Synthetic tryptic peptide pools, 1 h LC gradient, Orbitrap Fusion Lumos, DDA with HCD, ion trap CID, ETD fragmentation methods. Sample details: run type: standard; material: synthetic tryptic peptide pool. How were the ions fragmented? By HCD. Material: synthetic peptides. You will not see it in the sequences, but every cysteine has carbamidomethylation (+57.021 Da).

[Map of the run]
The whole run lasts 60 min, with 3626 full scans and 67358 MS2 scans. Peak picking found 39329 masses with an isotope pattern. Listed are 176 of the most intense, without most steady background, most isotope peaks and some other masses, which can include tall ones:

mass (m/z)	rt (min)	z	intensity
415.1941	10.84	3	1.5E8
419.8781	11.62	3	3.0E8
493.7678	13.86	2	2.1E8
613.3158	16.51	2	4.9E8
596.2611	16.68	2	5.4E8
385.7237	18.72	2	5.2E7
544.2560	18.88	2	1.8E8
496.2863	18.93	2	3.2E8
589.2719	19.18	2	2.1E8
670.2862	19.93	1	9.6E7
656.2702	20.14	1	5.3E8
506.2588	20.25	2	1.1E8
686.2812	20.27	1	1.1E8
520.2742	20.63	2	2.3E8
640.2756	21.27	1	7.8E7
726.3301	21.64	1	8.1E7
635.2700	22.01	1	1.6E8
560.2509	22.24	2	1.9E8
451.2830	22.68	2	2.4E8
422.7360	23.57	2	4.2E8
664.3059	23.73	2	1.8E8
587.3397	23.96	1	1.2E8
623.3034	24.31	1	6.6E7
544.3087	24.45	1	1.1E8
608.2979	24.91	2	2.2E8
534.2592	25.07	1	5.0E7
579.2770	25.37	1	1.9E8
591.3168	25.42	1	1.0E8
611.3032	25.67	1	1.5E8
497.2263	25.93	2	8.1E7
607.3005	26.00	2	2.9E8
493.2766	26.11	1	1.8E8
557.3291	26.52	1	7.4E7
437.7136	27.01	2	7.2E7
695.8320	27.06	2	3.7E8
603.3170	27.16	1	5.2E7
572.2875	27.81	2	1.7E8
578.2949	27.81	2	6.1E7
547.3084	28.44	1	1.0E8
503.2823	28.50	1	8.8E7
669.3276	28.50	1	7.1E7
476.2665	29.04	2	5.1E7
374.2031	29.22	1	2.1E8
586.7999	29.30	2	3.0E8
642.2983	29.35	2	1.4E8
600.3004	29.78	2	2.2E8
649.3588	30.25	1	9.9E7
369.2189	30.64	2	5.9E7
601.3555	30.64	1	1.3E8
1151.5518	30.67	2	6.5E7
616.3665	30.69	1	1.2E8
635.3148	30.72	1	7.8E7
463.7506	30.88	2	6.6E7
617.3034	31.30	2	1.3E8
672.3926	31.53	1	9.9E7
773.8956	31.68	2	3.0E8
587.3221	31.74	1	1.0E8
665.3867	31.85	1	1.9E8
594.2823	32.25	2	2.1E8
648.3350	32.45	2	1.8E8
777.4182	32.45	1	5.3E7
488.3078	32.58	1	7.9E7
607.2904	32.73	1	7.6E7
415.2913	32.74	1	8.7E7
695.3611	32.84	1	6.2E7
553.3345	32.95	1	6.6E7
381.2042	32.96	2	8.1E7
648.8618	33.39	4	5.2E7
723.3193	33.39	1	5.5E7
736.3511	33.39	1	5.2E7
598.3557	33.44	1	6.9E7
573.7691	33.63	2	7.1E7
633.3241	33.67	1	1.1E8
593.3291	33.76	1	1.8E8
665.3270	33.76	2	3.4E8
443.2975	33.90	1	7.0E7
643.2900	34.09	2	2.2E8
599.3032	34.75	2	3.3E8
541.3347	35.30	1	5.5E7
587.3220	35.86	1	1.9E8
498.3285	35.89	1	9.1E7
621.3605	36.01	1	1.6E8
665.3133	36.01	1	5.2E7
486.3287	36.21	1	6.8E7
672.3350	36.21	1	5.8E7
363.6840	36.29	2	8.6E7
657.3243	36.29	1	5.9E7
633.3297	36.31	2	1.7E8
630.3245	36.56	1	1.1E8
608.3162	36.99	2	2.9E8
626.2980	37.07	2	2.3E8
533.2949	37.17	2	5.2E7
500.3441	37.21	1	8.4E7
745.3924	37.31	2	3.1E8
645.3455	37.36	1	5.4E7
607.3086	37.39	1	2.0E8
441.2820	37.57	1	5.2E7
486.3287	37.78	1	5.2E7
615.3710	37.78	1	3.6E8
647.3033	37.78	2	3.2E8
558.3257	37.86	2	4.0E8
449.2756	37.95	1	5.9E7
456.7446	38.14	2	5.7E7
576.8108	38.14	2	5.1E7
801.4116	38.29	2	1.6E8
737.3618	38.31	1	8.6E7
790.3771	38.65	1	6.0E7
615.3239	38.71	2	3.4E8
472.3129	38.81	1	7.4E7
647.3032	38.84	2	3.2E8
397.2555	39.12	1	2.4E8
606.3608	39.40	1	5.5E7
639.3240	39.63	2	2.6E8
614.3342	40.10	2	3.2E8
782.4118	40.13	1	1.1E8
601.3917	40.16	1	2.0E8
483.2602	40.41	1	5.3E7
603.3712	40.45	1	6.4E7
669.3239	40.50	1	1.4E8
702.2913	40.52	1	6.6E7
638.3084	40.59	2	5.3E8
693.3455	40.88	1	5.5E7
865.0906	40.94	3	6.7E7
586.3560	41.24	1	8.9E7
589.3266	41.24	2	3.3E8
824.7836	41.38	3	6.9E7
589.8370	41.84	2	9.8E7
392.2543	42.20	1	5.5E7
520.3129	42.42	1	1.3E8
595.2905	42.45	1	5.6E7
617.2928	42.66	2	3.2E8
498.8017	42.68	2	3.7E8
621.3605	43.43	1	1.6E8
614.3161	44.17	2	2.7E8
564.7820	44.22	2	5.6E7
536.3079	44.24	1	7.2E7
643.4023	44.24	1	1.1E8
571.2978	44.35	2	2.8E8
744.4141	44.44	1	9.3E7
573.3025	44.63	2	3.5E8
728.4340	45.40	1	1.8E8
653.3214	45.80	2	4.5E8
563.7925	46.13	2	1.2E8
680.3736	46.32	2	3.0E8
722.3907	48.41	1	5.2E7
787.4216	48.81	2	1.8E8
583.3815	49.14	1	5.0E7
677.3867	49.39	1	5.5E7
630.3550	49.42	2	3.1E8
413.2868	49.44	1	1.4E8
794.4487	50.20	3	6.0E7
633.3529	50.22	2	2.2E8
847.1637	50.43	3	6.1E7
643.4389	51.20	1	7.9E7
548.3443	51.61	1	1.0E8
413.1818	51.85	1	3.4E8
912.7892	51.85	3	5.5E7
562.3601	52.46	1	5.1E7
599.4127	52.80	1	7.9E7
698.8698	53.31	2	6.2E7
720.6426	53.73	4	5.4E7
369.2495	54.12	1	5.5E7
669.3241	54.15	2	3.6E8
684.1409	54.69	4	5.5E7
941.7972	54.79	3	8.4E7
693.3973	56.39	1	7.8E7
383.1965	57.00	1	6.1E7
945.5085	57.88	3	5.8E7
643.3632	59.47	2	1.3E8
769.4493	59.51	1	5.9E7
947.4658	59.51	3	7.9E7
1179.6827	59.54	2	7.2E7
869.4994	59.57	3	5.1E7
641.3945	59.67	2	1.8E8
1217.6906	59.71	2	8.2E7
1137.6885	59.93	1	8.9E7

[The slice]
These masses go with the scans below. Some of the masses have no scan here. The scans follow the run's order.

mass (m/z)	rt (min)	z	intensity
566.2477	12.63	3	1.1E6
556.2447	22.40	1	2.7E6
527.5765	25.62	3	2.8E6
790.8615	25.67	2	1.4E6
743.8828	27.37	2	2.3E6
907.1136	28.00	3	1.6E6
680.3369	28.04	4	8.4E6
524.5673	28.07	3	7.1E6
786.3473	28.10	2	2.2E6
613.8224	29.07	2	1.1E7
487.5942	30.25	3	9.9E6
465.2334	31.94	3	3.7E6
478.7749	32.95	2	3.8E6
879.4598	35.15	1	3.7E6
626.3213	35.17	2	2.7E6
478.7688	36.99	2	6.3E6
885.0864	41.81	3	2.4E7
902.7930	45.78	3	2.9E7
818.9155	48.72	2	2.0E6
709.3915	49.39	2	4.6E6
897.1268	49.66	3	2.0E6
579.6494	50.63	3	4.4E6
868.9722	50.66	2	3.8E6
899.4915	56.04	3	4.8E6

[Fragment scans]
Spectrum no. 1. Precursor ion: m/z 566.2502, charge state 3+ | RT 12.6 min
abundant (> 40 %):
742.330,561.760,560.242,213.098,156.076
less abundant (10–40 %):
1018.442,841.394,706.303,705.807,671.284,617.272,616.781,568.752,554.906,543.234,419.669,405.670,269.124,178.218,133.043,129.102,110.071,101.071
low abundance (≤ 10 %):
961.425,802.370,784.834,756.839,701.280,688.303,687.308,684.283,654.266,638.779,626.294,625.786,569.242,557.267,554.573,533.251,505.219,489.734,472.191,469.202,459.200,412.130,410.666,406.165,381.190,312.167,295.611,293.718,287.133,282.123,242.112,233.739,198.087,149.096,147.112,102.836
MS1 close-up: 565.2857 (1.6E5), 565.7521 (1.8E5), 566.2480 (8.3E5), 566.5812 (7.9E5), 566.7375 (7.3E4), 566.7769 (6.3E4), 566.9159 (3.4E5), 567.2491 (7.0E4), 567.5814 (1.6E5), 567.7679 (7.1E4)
Assignment: QGTCQGSHVAQACVGH
Match confidence: 0.99
Assigned peaks:
| m/z | ion |
|---|---|
| 101.07 | a1 |
| 110.07 | imm H |
| 133.04 | imm C(cam) |
| 156.08 | y1 |
| 213.10 | y2 |
| 269.12 | b3-18 |
| 282.12 | internal GSH |
| 287.13 | b3 |
| 312.17 | y3 |
| 381.19 | internal GSHV |
| 419.67 | b8-18^2 |
| 459.20 | internal QACV |
| 469.20 | b9-18^2 |
| 472.19 | y4 |
| 489.73 | y9^2 |
| 505.22 | b10-17^2 |
| 533.25 | y10^2 |
| 543.23 | y5 |
| 560.24 | precursor-18^3 |
| 561.76 | y11^2 |
| 568.75 | b11-18^2 |
| 569.24 | b11-17^2 |
| 616.78 | y12-18^2 |
| 617.27 | y12-17^2 |
| 625.79 | y12^2 |
| 626.29 | y12^2+i |
| 654.27 | y6-17 |
| 671.28 | y6 |
| 684.28 | b13-18^2 |
| 701.28 | b7-18 |
| 705.81 | y13^2 |
| 706.30 | y13^2+i |
| 742.33 | y7 |
| 784.83 | y15^2 |
| 841.39 | y8 |
| 961.43 | y9-17 |

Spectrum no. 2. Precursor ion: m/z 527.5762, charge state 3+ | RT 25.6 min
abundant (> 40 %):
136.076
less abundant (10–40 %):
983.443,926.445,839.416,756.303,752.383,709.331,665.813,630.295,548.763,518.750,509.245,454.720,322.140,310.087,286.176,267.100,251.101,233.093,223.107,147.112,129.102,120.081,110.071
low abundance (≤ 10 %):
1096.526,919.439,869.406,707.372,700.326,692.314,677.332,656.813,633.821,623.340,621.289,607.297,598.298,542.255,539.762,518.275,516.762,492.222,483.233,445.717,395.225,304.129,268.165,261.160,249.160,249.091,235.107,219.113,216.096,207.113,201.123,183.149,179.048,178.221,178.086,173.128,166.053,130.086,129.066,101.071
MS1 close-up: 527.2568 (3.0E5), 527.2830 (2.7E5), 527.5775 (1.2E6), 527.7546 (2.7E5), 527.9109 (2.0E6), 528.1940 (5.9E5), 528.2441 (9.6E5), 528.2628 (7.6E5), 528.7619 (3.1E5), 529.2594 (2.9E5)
Assignment: YSAYLNIHM[Oxidation]GTHTG
Match confidence: 0.99
Assigned peaks:
| m/z | ion |
|---|---|
| 110.07 | imm H |
| 136.08 | imm Y |
| 207.11 | internal AY-28 |
| 223.11 | a2 |
| 233.09 | b2-18 |
| 235.11 | internal AY |
| 251.10 | b2 |
| 304.13 | b3-18 |
| 322.14 | b3 |
| 492.22 | y9^2 |
| 516.76 | y10-64^2 |
| 539.76 | y10-18^2 |
| 548.76 | y10^2 |
| 598.30 | b5 |
| 621.29 | y11-18^2 |
| 630.30 | y11^2 |
| 633.82 | y12-64^2 |
| 656.81 | y12-18^2 |
| 665.81 | y12^2 |
| 677.33 | y13-64^2 |
| 692.31 | y7-64 |
| 700.33 | y13-18^2 |
| 709.33 | y13^2 |
| 756.30 | y7 |
| 869.41 | y8 |
| 919.44 | y9-64 |
| 983.44 | y9 |
| 1096.53 | y10 |

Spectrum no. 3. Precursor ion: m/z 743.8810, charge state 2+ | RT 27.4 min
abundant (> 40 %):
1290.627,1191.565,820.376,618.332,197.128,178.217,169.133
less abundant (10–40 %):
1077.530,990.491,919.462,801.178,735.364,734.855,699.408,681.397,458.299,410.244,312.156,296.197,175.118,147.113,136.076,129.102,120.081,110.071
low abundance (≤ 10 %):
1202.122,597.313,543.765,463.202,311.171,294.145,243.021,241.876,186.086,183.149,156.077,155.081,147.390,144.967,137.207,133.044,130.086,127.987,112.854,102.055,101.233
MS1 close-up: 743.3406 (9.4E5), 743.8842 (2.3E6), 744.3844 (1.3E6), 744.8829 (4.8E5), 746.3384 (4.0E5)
Assignment: PVVNSAVSDCPTLK
Match confidence: 0.99
Assigned peaks:
| m/z | ion |
|---|---|
| 129.10 | y1-18 |
| 130.09 | y1-17 |
| 133.04 | imm C(cam) |
| 147.11 | y1 |
| 169.13 | a2 |
| 197.13 | b2 |
| 296.20 | b3 |
| 410.24 | b4 |
| 458.30 | y4 |
| 618.33 | y5 |
| 734.86 | precursor-18^2 |
| 735.36 | precursor-17^2 |
| 820.38 | y7 |
| 919.46 | y8 |
| 990.49 | y9 |
| 1077.53 | y10 |
| 1191.57 | y11 |
| 1290.63 | y12 |

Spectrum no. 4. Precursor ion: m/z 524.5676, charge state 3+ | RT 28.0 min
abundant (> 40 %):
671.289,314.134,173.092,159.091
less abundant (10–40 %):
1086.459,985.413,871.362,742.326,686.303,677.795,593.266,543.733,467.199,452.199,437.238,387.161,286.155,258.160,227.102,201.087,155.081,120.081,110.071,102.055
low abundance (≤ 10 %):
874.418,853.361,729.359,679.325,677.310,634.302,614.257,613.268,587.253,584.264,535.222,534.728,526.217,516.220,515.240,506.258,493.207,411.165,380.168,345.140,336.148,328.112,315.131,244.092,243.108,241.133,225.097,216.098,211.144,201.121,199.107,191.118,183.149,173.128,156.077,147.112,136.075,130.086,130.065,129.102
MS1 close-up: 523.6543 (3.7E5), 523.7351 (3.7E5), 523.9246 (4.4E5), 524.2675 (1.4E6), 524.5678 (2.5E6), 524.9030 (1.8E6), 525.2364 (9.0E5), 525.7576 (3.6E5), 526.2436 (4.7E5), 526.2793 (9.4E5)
Assignment: AEWVTNEAGFSHSH
Match confidence: 0.99
Assigned peaks:
| m/z | ion |
|---|---|
| 102.06 | imm E |
| 110.07 | imm H |
| 120.08 | imm F |
| 156.08 | y1 |
| 159.09 | imm W |
| 173.09 | a2 |
| 173.13 | internal VT-28 |
| 201.09 | b2 |
| 201.12 | internal VT |
| 216.10 | internal TN |
| 225.10 | y2-18 |
| 243.11 | y2 |
| 244.09 | internal NE |
| 258.16 | internal WV-28 |
| 286.16 | internal WV |
| 315.13 | internal NEA |
| 336.15 | y6^2 |
| 345.14 | internal TNE |
| 380.17 | y3 |
| 387.16 | b3 |
| 467.20 | y4 |
| 493.21 | y9^2 |
| 534.73 | y10-18^2 |
| 535.22 | y10-17^2 |
| 543.73 | y10^2 |
| 584.26 | y11-18^2 |
| 593.27 | y11^2 |
| 671.29 | y6 |
| 677.80 | y12-17^2 |
| 686.30 | y12^2 |
| 742.33 | y7 |
| 853.36 | y8-18 |
| 871.36 | y8 |
| 985.41 | y9 |
| 1086.46 | y10 |

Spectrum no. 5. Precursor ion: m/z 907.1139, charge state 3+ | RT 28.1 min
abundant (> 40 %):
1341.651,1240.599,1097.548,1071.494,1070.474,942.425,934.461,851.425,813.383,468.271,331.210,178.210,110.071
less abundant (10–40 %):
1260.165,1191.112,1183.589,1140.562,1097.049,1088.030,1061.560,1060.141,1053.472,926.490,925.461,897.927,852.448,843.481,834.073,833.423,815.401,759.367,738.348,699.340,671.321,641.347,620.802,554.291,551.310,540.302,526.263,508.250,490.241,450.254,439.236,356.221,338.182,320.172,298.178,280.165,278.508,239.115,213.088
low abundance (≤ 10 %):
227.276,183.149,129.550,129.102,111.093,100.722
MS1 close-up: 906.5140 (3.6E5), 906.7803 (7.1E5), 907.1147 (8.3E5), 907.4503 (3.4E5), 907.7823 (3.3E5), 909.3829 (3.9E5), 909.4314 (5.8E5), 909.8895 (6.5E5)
Assignment: ISHTSPDIPLSTQTGIQENCAHGVR isolated at M+1
Match confidence: 0.99
Assigned peaks:
| m/z | ion |
|---|---|
| 110.07 | imm H |
| 213.09 | internal PD |
| 239.12 | internal HT |
| 280.17 | internal PLS-18 |
| 298.18 | internal PLS |
| 320.17 | b3-18 |
| 331.21 | y3 |
| 338.18 | b3 |
| 439.24 | b4 |
| 450.25 | y4-18 |
| 468.27 | y4 |
| 508.25 | b5-18 |
| 526.26 | b5 |
| 620.80 | y11^2 |
| 671.32 | y12^2 |
| 699.34 | y6 |
| 738.35 | b7 |
| 759.37 | b15-18^2 |
| 813.38 | y7 |
| 833.42 | b8-18 |
| 851.43 | b8 |
| 925.46 | y17-18^2 |
| 934.46 | y17^2 |
| 942.43 | y8 |
| 1053.47 | y9-17 |
| 1061.56 | b10 |
| 1070.47 | y9 |
| 1071.49 | y9+i |
| 1088.03 | y20-18^2 |
| 1097.05 | y20^2 |
| 1097.55 | y20^2+i |
| 1140.56 | y21^2 |
| 1183.59 | y10 |
| 1191.11 | y22^2 |
| 1240.60 | y11 |
| 1341.65 | y12 |

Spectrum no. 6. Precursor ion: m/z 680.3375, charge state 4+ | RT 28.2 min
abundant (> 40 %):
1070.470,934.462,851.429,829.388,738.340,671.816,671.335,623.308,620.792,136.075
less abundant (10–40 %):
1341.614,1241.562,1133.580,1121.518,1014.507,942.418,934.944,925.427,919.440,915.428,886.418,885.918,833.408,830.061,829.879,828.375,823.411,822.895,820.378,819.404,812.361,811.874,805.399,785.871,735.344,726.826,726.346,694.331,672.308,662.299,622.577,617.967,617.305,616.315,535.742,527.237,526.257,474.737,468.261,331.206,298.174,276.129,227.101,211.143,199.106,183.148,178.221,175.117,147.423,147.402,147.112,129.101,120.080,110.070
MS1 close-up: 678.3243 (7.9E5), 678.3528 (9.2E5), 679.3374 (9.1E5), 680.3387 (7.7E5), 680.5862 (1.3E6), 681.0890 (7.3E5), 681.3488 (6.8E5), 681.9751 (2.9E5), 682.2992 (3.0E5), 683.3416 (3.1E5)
Assignment: ISHTSPDIPLSTQTGIQENCAHGVR
Match confidence: 0.99
Assigned peaks:
| m/z | ion |
|---|---|
| 110.07 | imm H |
| 175.12 | y1 |
| 183.15 | internal IP-28 |
| 211.14 | internal IP |
| 298.17 | internal PLS |
| 331.21 | y3 |
| 468.26 | y4 |
| 474.74 | b9^2 |
| 526.26 | b5 |
| 527.24 | y9-17^2 |
| 535.74 | y9^2 |
| 616.32 | b12-18^2 |
| 620.79 | y11^2 |
| 623.31 | b6 |
| 662.30 | y12-18^2 |
| 671.34 | y12^2 |
| 726.35 | y13-18^2 |
| 726.83 | y13-17^2 |
| 735.34 | y13^2 |
| 738.34 | b7 |
| 785.87 | y14^2 |
| 820.38 | y15-18^2 |
| 829.39 | y15^2 |
| 829.88 | y15^2+i |
| 833.41 | b8-18 |
| 851.43 | b8 |
| 885.92 | y16^2 |
| 925.43 | y17-18^2 |
| 934.46 | y17^2 |
| 942.42 | y8 |
| 1070.47 | y9 |
| 1341.61 | y12 |

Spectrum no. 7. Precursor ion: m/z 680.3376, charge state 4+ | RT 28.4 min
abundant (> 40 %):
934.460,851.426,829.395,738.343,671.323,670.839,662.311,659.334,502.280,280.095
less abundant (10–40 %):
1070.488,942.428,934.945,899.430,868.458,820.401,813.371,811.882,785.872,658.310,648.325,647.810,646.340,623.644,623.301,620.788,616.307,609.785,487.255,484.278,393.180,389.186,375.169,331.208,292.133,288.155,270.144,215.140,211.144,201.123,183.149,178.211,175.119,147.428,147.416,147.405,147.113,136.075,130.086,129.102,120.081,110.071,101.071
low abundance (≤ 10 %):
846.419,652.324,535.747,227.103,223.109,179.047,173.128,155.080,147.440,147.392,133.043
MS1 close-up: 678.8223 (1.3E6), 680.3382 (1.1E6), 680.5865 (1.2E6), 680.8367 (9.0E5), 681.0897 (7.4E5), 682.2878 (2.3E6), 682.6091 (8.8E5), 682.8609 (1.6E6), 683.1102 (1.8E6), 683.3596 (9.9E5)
The same precursor as scan 6 and at about the same time. Shared peaks include scan 6's y8, y9, y9^2, y11^2, y12^2, y14^2, y15^2 and y17^2.
Assignment: ISHTSPDIPLSTQTGIQENCAHGVR
Match confidence: 0.99
Assigned peaks:
| m/z | ion |
|---|---|
| 101.07 | imm Q |
| 110.07 | imm H |
| 133.04 | imm C(cam) |
| 173.13 | a2 |
| 175.12 | y1 |
| 183.15 | internal IP-28 |
| 201.12 | b2 |
| 211.14 | internal IP |
| 331.21 | y3 |
| 535.75 | y9^2 |
| 616.31 | b12-18^2 |
| 620.79 | y11^2 |
| 623.30 | b6 |
| 662.31 | y12-18^2 |
| 671.32 | y12^2 |
| 738.34 | b7 |
| 785.87 | y14^2 |
| 813.37 | y7 |
| 820.40 | y15-18^2 |
| 829.40 | y15^2 |
| 851.43 | b8 |
| 934.46 | y17^2 |
| 942.43 | y8 |
| 1070.49 | y9 |

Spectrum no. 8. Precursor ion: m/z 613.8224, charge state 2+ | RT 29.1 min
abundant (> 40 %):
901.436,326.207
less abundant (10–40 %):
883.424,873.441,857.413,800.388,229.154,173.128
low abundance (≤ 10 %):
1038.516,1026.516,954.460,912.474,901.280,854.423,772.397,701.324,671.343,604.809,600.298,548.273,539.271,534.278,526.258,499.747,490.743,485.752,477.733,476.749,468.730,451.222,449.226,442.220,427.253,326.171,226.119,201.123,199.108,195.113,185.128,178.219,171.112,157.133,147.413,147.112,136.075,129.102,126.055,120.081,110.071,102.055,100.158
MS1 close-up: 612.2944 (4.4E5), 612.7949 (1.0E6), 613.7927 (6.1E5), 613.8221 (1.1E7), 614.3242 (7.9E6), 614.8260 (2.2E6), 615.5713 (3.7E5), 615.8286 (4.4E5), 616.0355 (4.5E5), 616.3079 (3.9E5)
Assignment: SLNERAETPPL
Match confidence: 0.99
Assigned peaks:
| m/z | ion |
|---|---|
| 102.06 | imm E |
| 171.11 | internal TP-28 |
| 173.13 | a2 |
| 195.11 | internal PP |
| 199.11 | internal TP |
| 201.12 | b2 |
| 229.15 | y2 |
| 326.21 | y3 |
| 427.25 | y4 |
| 442.22 | b8-18^2 |
| 451.22 | b8^2 |
| 490.74 | b9-18^2 |
| 499.75 | b9^2 |
| 539.27 | b10-18^2 |
| 548.27 | b10^2 |
| 671.34 | b6 |
| 772.40 | a7 |
| 800.39 | b7 |
| 873.44 | a8 |
| 883.42 | b8-18 |
| 901.44 | b8 |
| 912.47 | y8 |
| 1026.52 | y9 |

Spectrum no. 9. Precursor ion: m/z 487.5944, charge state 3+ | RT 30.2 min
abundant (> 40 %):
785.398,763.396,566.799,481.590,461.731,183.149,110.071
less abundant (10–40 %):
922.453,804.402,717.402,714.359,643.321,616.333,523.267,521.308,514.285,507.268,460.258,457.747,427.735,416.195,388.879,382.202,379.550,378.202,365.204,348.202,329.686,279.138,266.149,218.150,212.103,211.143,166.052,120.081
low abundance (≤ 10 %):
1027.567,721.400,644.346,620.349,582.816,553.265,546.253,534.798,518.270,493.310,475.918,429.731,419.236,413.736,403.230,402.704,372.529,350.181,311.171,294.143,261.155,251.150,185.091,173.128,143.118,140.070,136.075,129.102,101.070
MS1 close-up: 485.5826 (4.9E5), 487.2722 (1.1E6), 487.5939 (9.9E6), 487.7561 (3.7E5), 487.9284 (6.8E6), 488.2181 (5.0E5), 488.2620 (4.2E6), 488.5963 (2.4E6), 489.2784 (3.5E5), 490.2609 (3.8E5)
Assignment: QTVPIHAANLHIM[Oxidation]
Match confidence: 0.99
Assigned peaks:
| m/z | ion |
|---|---|
| 101.07 | a1 |
| 110.07 | imm H |
| 166.05 | y1 |
| 183.15 | internal PI-28 |
| 211.14 | internal PI |
| 212.10 | b2-18 |
| 251.15 | internal IH |
| 279.14 | y2 |
| 311.17 | b3-18 |
| 329.69 | b6-18^2 |
| 348.20 | internal PIH |
| 365.20 | b7-18^2 |
| 378.20 | y10^3 |
| 416.20 | y3 |
| 419.24 | internal PIHA |
| 429.73 | y8-64^2 |
| 457.75 | b9-18^2 |
| 461.73 | y8^2 |
| 481.59 | precursor-18^3 |
| 514.29 | b10-18^2 |
| 518.27 | y9^2 |
| 521.31 | b5-18 |
| 534.80 | y10-64^2 |
| 566.80 | y10^2 |
| 582.82 | b11-18^2 |
| 616.33 | y11^2 |
| 643.32 | y5 |
| 714.36 | y6 |
| 721.40 | y7-64 |
| 785.40 | y7 |
| 922.45 | y8 |
| 1027.57 | b10-18 |

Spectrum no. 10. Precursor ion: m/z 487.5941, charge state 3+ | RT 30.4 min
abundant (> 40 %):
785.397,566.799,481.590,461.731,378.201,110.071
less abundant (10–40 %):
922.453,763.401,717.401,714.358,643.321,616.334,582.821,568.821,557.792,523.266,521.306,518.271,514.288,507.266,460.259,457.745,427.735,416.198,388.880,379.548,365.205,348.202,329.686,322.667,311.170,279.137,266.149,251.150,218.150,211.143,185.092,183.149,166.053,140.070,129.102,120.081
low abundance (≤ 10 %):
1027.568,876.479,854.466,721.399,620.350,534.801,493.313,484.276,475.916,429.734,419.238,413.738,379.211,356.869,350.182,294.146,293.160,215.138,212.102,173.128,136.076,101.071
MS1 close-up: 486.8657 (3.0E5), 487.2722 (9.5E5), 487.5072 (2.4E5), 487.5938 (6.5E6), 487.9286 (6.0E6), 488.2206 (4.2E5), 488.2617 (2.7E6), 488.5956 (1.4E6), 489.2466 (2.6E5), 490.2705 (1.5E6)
The same precursor as scan 9 and at about the same time. Recurring here: scan 9's y6, y7, y8, y8^2, y9^2, y10^2, y10^3 and y11^2.
Assignment: QTVPIHAANLHIM[Oxidation]
Match confidence: 0.99
Assigned peaks:
| m/z | ion |
|---|---|
| 101.07 | a1 |
| 110.07 | imm H |
| 166.05 | y1 |
| 183.15 | internal PI-28 |
| 211.14 | internal PI |
| 212.10 | b2-18 |
| 215.14 | y2-64 |
| 251.15 | internal IH |
| 279.14 | y2 |
| 311.17 | b3-18 |
| 329.69 | b6-18^2 |
| 348.20 | internal PIH |
| 365.21 | b7-18^2 |
| 378.20 | y10^3 |
| 416.20 | y3 |
| 419.24 | internal PIHA |
| 429.73 | y8-64^2 |
| 457.75 | b9-18^2 |
| 461.73 | y8^2 |
| 481.59 | precursor-18^3 |
| 514.29 | b10-18^2 |
| 518.27 | y9^2 |
| 521.31 | b5-18 |
| 534.80 | y10-64^2 |
| 566.80 | y10^2 |
| 582.82 | b11-18^2 |
| 616.33 | y11^2 |
| 643.32 | y5 |
| 714.36 | y6 |
| 721.40 | y7-64 |
| 785.40 | y7 |
| 922.45 | y8 |
| 1027.57 | b10-18 |

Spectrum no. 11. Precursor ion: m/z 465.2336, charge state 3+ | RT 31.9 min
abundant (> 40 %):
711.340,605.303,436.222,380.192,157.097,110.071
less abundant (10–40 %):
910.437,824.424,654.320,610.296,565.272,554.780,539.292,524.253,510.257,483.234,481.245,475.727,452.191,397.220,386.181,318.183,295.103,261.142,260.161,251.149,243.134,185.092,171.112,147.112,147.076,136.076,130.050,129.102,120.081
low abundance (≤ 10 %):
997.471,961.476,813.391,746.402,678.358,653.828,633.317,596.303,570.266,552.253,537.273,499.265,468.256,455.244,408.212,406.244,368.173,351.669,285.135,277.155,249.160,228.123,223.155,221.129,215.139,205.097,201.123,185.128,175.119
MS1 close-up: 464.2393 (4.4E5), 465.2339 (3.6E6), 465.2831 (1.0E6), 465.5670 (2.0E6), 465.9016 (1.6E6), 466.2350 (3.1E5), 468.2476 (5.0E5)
Assignment: SPTFHLGDAAHLQ
Match confidence: 0.99
Assigned peaks:
| m/z | ion |
|---|---|
| 110.07 | imm H |
| 120.08 | imm F |
| 130.05 | y1-17 |
| 147.08 | y1 |
| 157.10 | a2 |
| 171.11 | internal LG |
| 185.09 | b2 |
| 223.16 | internal HL-28 |
| 243.13 | y2-17 |
| 251.15 | internal HL |
| 260.16 | y2 |
| 285.14 | internal FH |
| 368.17 | internal TFH-18 |
| 380.19 | y3-17 |
| 386.18 | internal TFH |
| 397.22 | y3 |
| 436.22 | y12^3 |
| 455.24 | internal FHLG |
| 468.26 | y4 |
| 481.25 | y9^2 |
| 483.23 | internal PTFH |
| 499.27 | internal TFHL |
| 539.29 | y5 |
| 552.25 | b5-18 |
| 554.78 | y10^2 |
| 570.27 | b5 |
| 596.30 | y11-18^2 |
| 605.30 | y11^2 |
| 653.83 | y12^2 |
| 654.32 | y6 |
| 711.34 | y7 |
| 824.42 | y8 |
| 961.48 | y9 |
| 997.47 | b10 |

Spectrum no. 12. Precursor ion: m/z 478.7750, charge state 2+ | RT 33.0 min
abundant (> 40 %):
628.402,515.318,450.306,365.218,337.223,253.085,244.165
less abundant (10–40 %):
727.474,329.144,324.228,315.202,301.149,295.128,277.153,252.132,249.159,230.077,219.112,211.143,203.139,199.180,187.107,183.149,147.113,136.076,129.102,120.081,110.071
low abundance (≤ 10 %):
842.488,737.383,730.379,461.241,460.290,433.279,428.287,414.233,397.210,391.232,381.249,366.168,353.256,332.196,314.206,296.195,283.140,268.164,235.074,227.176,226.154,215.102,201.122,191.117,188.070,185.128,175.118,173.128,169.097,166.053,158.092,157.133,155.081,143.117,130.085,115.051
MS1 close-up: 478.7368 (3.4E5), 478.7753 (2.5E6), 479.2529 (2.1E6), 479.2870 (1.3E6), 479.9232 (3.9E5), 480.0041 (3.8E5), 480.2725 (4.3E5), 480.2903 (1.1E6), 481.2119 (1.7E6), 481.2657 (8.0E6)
Assignment: GGDVLSLAPK
Match confidence: 0.99
Assigned peaks:
| m/z | ion |
|---|---|
| 115.05 | b2 |
| 129.10 | y1-18 |
| 130.09 | y1-17 |
| 147.11 | y1 |
| 226.15 | y2-18 |
| 230.08 | b3 |
| 244.17 | y2 |
| 249.16 | y5-18^2 |
| 296.20 | internal LSL-18 |
| 301.15 | a4 |
| 314.21 | internal LSL |
| 315.20 | y3 |
| 329.14 | b4 |
| 428.29 | y4 |
| 515.32 | y5 |
| 628.40 | y6 |
| 727.47 | y7 |

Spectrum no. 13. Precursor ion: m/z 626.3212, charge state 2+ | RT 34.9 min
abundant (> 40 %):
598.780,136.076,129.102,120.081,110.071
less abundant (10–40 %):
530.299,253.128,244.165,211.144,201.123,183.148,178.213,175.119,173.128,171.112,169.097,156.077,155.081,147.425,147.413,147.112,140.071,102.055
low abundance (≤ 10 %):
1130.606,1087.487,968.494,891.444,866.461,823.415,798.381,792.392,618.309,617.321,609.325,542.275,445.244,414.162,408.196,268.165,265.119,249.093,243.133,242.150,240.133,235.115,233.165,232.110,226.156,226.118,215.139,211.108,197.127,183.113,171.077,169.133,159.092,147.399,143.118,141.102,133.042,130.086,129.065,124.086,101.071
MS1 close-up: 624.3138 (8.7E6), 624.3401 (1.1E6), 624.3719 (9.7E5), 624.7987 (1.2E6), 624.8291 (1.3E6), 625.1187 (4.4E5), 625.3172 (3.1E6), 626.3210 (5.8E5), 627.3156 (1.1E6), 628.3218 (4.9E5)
Assignment: no confident match

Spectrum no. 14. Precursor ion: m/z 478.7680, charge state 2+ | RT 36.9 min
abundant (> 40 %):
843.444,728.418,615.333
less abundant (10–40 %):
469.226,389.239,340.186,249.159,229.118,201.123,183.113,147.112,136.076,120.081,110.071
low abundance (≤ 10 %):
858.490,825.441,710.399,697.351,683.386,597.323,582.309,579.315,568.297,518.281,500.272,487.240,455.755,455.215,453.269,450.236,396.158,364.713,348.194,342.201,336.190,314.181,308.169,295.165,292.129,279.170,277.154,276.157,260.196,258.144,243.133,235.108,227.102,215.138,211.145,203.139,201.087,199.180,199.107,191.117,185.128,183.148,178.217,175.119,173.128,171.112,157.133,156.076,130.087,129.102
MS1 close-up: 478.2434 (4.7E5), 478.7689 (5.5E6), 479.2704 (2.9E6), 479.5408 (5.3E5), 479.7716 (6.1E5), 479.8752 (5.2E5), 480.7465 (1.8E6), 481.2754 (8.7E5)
Assignment: LDLPELEK
Match confidence: 0.99
Assigned peaks:
| m/z | ion |
|---|---|
| 129.10 | y1-18 |
| 130.09 | y1-17 |
| 147.11 | y1 |
| 183.15 | internal LP-28 |
| 199.11 | internal PE-28 |
| 201.12 | a2 |
| 211.15 | internal LP |
| 215.14 | internal EL-28 |
| 227.10 | internal PE |
| 229.12 | b2 |
| 243.13 | internal EL |
| 258.14 | y2-18 |
| 276.16 | y2 |
| 308.17 | y5^2 |
| 340.19 | internal LPE |
| 342.20 | b3 |
| 364.71 | y6^2 |
| 389.24 | y3 |
| 453.27 | internal LPEL |
| 455.22 | internal DLPE |
| 469.23 | internal PELE |
| 500.27 | y4-18 |
| 518.28 | y4 |
| 568.30 | b5 |
| 597.32 | y5-18 |
| 615.33 | y5 |
| 728.42 | y6 |
| 825.44 | y7-18 |
| 843.44 | y7 |

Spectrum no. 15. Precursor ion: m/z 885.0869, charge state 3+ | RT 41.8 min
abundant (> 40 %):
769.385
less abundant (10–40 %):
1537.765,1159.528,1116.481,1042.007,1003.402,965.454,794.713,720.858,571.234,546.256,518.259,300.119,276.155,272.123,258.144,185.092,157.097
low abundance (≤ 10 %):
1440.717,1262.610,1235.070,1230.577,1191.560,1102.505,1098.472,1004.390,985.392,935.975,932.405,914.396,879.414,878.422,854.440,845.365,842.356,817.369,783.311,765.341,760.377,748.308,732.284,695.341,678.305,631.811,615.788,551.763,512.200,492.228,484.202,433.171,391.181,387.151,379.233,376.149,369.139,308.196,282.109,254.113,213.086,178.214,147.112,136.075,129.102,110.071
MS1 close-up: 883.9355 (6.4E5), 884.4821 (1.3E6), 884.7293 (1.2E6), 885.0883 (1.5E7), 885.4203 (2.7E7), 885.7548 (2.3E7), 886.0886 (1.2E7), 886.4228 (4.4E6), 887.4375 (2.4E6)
Assignment: SPSPSDPDYGLPPLAGHSLSWTDEK
Match confidence: 0.99
Assigned peaks:
| m/z | ion |
|---|---|
| 110.07 | imm H |
| 129.10 | y1-18 |
| 136.08 | imm Y |
| 147.11 | y1 |
| 157.10 | a2 |
| 185.09 | b2 |
| 213.09 | internal DP |
| 254.11 | b3-18 |
| 258.14 | y2-18 |
| 272.12 | b3 |
| 276.16 | y2 |
| 282.11 | internal PSD-18 |
| 300.12 | internal PSD |
| 308.20 | internal LPP |
| 376.15 | internal PDY |
| 379.23 | internal PPLA |
| 387.15 | internal SPSD |
| 391.18 | y3 |
| 433.17 | internal PDYG |
| 484.20 | internal PSPSD |
| 492.23 | y4 |
| 512.20 | internal PSDPD |
| 546.26 | internal PDYGL |
| 551.76 | y9^2 |
| 571.23 | b6 |
| 615.79 | y11^2 |
| 678.31 | y5 |
| 720.86 | y13^2 |
| 748.31 | y6-17 |
| 760.38 | y14-18^2 |
| 765.34 | y6 |
| 769.39 | y14^2 |
| 783.31 | b8 |
| 794.71 | y22^3 |
| 854.44 | y16^2 |
| 878.42 | y7 |
| 879.41 | precursor-17^3 |
| 935.98 | y17^2 |
| 965.45 | y8 |
| 985.39 | b10-18 |
| 1003.40 | b10 |
| 1004.39 | b10+i |
| 1042.01 | y19^2 |
| 1098.47 | b11-18 |
| 1102.51 | y9 |
| 1116.48 | b11 |
| 1159.53 | y10 |
| 1191.56 | y22^2 |
| 1230.58 | y11 |
| 1235.07 | y23^2 |
| 1440.72 | y13 |
| 1537.77 | y14 |

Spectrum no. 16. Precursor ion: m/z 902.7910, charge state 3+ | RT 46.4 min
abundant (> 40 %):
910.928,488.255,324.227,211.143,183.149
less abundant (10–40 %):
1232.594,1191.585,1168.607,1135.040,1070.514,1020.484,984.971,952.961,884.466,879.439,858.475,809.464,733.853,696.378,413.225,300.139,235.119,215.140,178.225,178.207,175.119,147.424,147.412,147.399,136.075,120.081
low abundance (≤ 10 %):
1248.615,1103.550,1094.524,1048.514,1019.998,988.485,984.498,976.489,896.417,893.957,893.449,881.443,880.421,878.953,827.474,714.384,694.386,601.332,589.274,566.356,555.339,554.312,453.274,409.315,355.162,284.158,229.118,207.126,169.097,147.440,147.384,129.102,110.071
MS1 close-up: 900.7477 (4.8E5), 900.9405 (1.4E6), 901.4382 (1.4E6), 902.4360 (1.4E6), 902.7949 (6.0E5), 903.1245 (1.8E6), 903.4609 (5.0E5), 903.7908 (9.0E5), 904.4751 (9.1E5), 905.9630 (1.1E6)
Assignment: LPILETAFPAGEPHPSPLDSIM[Oxidation]SNR isolated at M+1
Match confidence: 0.50
Assigned peaks:
| m/z | ion |
|---|---|
| 110.07 | imm H |
| 120.08 | imm F |
| 175.12 | y1 |
| 183.15 | a2 |
| 211.14 | b2 |
| 324.23 | b3 |
| 355.16 | internal PAGE |
| 453.27 | internal PILE |
| 554.31 | internal PILET |
| 566.36 | b5 |
| 589.27 | internal PAGEPH |
| 733.85 | y13^2 |
| 910.93 | y17^2 |
| 984.50 | y18^2 |
| 1020.00 | y19^2 |
| 1020.48 | y19^2+i |
| 1048.51 | y9 |
| 1070.51 | y20^2 |
| 1135.04 | y21^2 |
| 1168.61 | y11-64 |
| 1191.59 | y22^2 |
| 1232.59 | y11 |

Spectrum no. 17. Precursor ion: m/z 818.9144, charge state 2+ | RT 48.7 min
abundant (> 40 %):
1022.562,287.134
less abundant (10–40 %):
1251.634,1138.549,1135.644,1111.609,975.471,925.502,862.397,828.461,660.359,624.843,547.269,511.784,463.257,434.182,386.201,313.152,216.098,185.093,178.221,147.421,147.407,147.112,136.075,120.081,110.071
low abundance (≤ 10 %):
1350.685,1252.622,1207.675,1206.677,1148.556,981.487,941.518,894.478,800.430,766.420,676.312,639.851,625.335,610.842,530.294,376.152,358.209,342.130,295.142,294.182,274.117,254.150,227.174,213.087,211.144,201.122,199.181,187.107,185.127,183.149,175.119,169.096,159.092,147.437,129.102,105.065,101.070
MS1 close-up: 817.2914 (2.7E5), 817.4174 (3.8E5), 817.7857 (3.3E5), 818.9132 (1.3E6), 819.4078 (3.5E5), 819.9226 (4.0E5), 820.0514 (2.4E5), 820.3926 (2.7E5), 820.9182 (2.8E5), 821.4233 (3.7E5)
Assignment: SQAVLYIWELGDDK
Match confidence: 0.99
Assigned peaks:
| m/z | ion |
|---|---|
| 101.07 | imm Q |
| 129.10 | y1-18 |
| 136.08 | imm Y |
| 147.11 | y1 |
| 159.09 | imm W |
| 216.10 | b2 |
| 287.13 | b3 |
| 358.21 | a4 |
| 386.20 | b4 |
| 434.18 | y4 |
| 547.27 | y5 |
| 676.31 | y6 |
| 862.40 | y7 |
| 975.47 | y8 |
| 1138.55 | y9 |
| 1251.63 | y10 |
| 1252.62 | y10+i |
| 1350.69 | y11 |

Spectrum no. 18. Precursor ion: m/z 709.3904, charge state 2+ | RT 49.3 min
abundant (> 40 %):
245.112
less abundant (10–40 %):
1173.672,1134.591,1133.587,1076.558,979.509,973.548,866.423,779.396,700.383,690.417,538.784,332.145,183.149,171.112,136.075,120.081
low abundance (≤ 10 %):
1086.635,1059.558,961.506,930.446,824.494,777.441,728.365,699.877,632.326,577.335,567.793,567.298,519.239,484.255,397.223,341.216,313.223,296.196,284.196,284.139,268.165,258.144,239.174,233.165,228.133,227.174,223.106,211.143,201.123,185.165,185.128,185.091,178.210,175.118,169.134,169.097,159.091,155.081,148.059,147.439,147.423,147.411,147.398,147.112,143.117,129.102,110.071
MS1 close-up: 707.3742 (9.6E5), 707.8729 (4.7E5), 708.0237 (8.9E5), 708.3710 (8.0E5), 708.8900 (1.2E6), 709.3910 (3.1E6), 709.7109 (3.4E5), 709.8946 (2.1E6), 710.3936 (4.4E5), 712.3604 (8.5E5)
Assignment: YSVKVLPWLSPE
Match confidence: 0.99
Assigned peaks:
| m/z | ion |
|---|---|
| 136.08 | imm Y |
| 148.06 | y1 |
| 159.09 | imm W |
| 223.11 | a2 |
| 245.11 | y2 |
| 332.15 | y3 |
| 397.22 | internal LPW |
| 484.26 | internal PWLS |
| 577.34 | b5 |
| 690.42 | b6 |
| 700.38 | precursor-18^2 |
| 728.37 | y6 |
| 973.55 | b8 |
| 1086.64 | b9 |
| 1173.67 | b10 |

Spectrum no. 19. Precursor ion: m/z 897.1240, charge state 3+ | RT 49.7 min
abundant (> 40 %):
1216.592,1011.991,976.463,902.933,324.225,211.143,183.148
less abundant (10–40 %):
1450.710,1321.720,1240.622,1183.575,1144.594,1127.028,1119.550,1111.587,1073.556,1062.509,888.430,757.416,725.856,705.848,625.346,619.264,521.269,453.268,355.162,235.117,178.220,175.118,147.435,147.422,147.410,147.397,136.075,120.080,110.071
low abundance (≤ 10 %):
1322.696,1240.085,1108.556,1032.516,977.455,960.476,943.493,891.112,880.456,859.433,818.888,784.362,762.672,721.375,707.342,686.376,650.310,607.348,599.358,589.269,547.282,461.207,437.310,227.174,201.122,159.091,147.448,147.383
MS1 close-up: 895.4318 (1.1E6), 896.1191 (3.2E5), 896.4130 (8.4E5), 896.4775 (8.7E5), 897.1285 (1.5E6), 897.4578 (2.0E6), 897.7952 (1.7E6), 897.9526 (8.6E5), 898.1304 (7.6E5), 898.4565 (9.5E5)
Assignment: LPILETAFPAGEPHPSPLDSIMSNR
Match confidence: 0.99
Assigned peaks:
| m/z | ion |
|---|---|
| 110.07 | imm H |
| 120.08 | imm F |
| 175.12 | y1 |
| 183.15 | a2 |
| 201.12 | internal SI |
| 211.14 | b2 |
| 227.17 | internal IL |
| 235.12 | internal PH |
| 324.23 | b3 |
| 355.16 | internal PAGE |
| 437.31 | b4 |
| 453.27 | internal PILE |
| 461.21 | internal EPHP |
| 589.27 | internal PAGEPH |
| 625.35 | internal PILETA |
| 707.34 | y6 |
| 725.86 | y13^2 |
| 818.89 | y15^2 |
| 859.43 | y24^3 |
| 891.11 | precursor-18^3 |
| 902.93 | y17^2 |
| 976.46 | y18^2 |
| 1011.99 | y19^2 |
| 1032.52 | y9 |
| 1062.51 | y20^2 |
| 1119.55 | y10 |
| 1127.03 | y21^2 |
| 1183.58 | y22^2 |
| 1216.59 | y11 |
| 1450.71 | y13 |

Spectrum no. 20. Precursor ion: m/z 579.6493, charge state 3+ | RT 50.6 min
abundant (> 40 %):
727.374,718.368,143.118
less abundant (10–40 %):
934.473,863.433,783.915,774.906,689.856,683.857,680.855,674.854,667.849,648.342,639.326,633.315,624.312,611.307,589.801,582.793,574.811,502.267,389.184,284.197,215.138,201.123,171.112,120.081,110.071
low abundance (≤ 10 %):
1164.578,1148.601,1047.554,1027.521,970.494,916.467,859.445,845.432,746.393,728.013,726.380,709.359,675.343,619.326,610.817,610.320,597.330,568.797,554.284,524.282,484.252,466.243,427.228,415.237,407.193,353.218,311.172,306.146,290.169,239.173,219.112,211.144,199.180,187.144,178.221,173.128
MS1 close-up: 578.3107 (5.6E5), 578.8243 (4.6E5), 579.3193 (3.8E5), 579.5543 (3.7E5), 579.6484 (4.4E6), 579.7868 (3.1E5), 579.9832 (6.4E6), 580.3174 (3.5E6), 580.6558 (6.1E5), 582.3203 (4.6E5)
Assignment: GLISAFTIAHELGHTLG
Match confidence: 0.99
Assigned peaks:
| m/z | ion |
|---|---|
| 110.07 | imm H |
| 120.08 | imm F |
| 143.12 | a2 |
| 171.11 | b2 |
| 173.13 | internal IS-28 |
| 187.14 | internal TI-28 |
| 201.12 | internal IS |
| 215.14 | internal TI |
| 219.11 | internal AF |
| 284.20 | b3 |
| 290.17 | y3 |
| 306.15 | internal SAF |
| 353.22 | b4-18 |
| 407.19 | internal SAFT |
| 427.23 | y4 |
| 466.24 | y5-18 |
| 484.25 | y5 |
| 524.28 | y10^2 |
| 574.81 | y11^2 |
| 597.33 | y6 |
| 639.33 | y12-18^2 |
| 648.34 | y12^2 |
| 674.85 | y13-18^2 |
| 683.86 | y13^2 |
| 718.37 | y14-18^2 |
| 726.38 | y7 |
| 727.37 | y14^2 |
| 774.91 | b15^2 |
| 783.92 | y15^2 |
| 845.43 | y8-18 |
| 863.43 | y8 |
| 916.47 | y9-18 |
| 934.47 | y9 |
| 1047.55 | y10 |
| 1148.60 | y11 |

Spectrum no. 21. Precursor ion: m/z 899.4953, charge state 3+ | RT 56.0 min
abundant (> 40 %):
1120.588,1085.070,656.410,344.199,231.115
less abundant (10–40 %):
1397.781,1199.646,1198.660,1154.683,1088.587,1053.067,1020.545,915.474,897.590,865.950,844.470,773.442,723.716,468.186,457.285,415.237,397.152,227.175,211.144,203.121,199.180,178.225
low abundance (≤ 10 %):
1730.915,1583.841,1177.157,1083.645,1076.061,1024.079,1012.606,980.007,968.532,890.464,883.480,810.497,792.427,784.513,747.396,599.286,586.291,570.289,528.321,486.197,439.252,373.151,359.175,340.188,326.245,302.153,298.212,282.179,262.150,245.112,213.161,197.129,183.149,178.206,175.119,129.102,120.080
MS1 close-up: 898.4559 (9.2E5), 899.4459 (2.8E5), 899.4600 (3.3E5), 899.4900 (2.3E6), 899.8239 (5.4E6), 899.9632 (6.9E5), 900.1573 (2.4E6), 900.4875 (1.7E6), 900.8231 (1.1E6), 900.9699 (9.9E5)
Assignment: VQLIAPLEVM[Oxidation]WNEAADLKPLALSR isolated at M+3
Match confidence: 0.90
Competing matches: VQ[Deamidated]LIAPLEVM[Oxidation]WNEAADLKPLALSR isolated at M+2 (confidence 0.10)
Assigned peaks (first sequence):
| m/z | ion |
|---|---|
| 175.12 | y1 |
| 262.15 | y2 |
| 282.18 | internal IAP |
| 298.21 | internal LIA |
| 340.19 | internal PLE |
| 439.25 | internal PLEV |
| 586.29 | internal PLEVM[Oxidation] |
| 656.41 | y6 |
| 784.51 | y7 |
| 792.43 | y14^2 |
| 865.95 | y15^2 |
| 883.48 | y16-64^2 |
| 897.59 | y8 |
| 915.47 | y16^2 |
| 980.01 | y17^2 |
| 1012.61 | y9 |
| 1053.07 | y19-64^2 |
| 1076.06 | y19-18^2 |
| 1083.65 | y10 |
| 1085.07 | y19^2 |
| 1088.59 | y20-64^2 |
| 1120.59 | y20^2 |
| 1154.68 | y11 |
| 1177.16 | y21^2 |
| 1397.78 | y13 |
| 1583.84 | y14 |
| 1730.92 | y15 |

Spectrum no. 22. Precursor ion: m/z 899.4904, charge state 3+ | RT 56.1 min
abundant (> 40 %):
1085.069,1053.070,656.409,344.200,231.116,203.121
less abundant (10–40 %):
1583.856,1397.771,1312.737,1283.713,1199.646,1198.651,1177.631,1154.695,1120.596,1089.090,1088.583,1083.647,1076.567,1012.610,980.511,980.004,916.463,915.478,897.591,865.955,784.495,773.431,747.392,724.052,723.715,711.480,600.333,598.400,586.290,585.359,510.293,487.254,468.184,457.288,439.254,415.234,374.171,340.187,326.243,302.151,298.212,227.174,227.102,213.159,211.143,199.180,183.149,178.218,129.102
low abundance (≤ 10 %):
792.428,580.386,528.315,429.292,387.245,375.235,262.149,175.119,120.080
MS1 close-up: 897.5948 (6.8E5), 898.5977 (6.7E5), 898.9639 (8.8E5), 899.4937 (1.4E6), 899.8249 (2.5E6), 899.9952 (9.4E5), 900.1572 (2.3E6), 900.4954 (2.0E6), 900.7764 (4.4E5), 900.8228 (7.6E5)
Assignment: VQ[Deamidated]LIAPLEVM[Oxidation]WNEAADLKPLALSR isolated at M+2
Match confidence: 0.85
Competing matches: VQLIAPLEVM[Oxidation]WNEAADLKPLALSR isolated at M+3 (confidence 0.05)
Assigned peaks (first sequence):
| m/z | ion |
|---|---|
| 175.12 | y1 |
| 262.15 | y2 |
| 298.21 | internal LIA |
| 340.19 | internal PLE |
| 375.24 | y3 |
| 439.25 | internal PLEV |
| 586.29 | internal PLEVM[Oxidation] |
| 656.41 | y6 |
| 784.50 | y7 |
| 792.43 | y14^2 |
| 865.96 | y15^2 |
| 897.59 | y8 |
| 915.48 | y16^2 |
| 980.00 | y17^2 |
| 980.51 | y17^2+i |
| 1012.61 | y9 |
| 1053.07 | y19-64^2 |
| 1076.57 | y19-17^2 |
| 1083.65 | y10 |
| 1085.07 | y19^2 |
| 1088.58 | y20-64^2 |
| 1089.09 | y20-64^2+i |
| 1120.60 | y20^2 |
| 1154.70 | y11 |
| 1283.71 | y12 |
| 1397.77 | y13 |
| 1583.86 | y14 |

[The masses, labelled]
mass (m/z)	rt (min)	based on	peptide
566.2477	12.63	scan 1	QGTCQGSHVAQACVGH
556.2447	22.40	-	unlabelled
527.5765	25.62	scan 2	YSAYLNIHM[Oxidation]GTHTG
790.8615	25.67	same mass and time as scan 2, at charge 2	YSAYLNIHM[Oxidation]GTHTG
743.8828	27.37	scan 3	PVVNSAVSDCPTLK
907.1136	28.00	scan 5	ISHTSPDIPLSTQTGIQENCAHGVR isolated at M+1
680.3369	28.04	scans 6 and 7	ISHTSPDIPLSTQTGIQENCAHGVR
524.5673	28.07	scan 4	AEWVTNEAGFSHSH
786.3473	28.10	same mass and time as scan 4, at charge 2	AEWVTNEAGFSHSH
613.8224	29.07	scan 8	SLNERAETPPL
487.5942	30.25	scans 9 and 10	QTVPIHAANLHIM[Oxidation]
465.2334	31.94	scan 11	SPTFHLGDAAHLQ
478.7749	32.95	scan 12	GGDVLSLAPK
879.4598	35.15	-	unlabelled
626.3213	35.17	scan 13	unlabelled
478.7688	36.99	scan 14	LDLPELEK
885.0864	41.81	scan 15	SPSPSDPDYGLPPLAGHSLSWTDEK
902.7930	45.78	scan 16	LPILETAFPAGEPHPSPLDSIM[Oxidation]SNR isolated at M+1 (only a guess)
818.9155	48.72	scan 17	SQAVLYIWELGDDK
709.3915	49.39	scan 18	YSVKVLPWLSPE
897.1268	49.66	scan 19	LPILETAFPAGEPHPSPLDSIMSNR
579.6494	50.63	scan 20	GLISAFTIAHELGHTLG
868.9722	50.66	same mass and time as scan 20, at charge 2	GLISAFTIAHELGHTLG
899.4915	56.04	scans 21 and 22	VQLIAPLEVM[Oxidation]WNEAADLKPLALSR isolated at M+3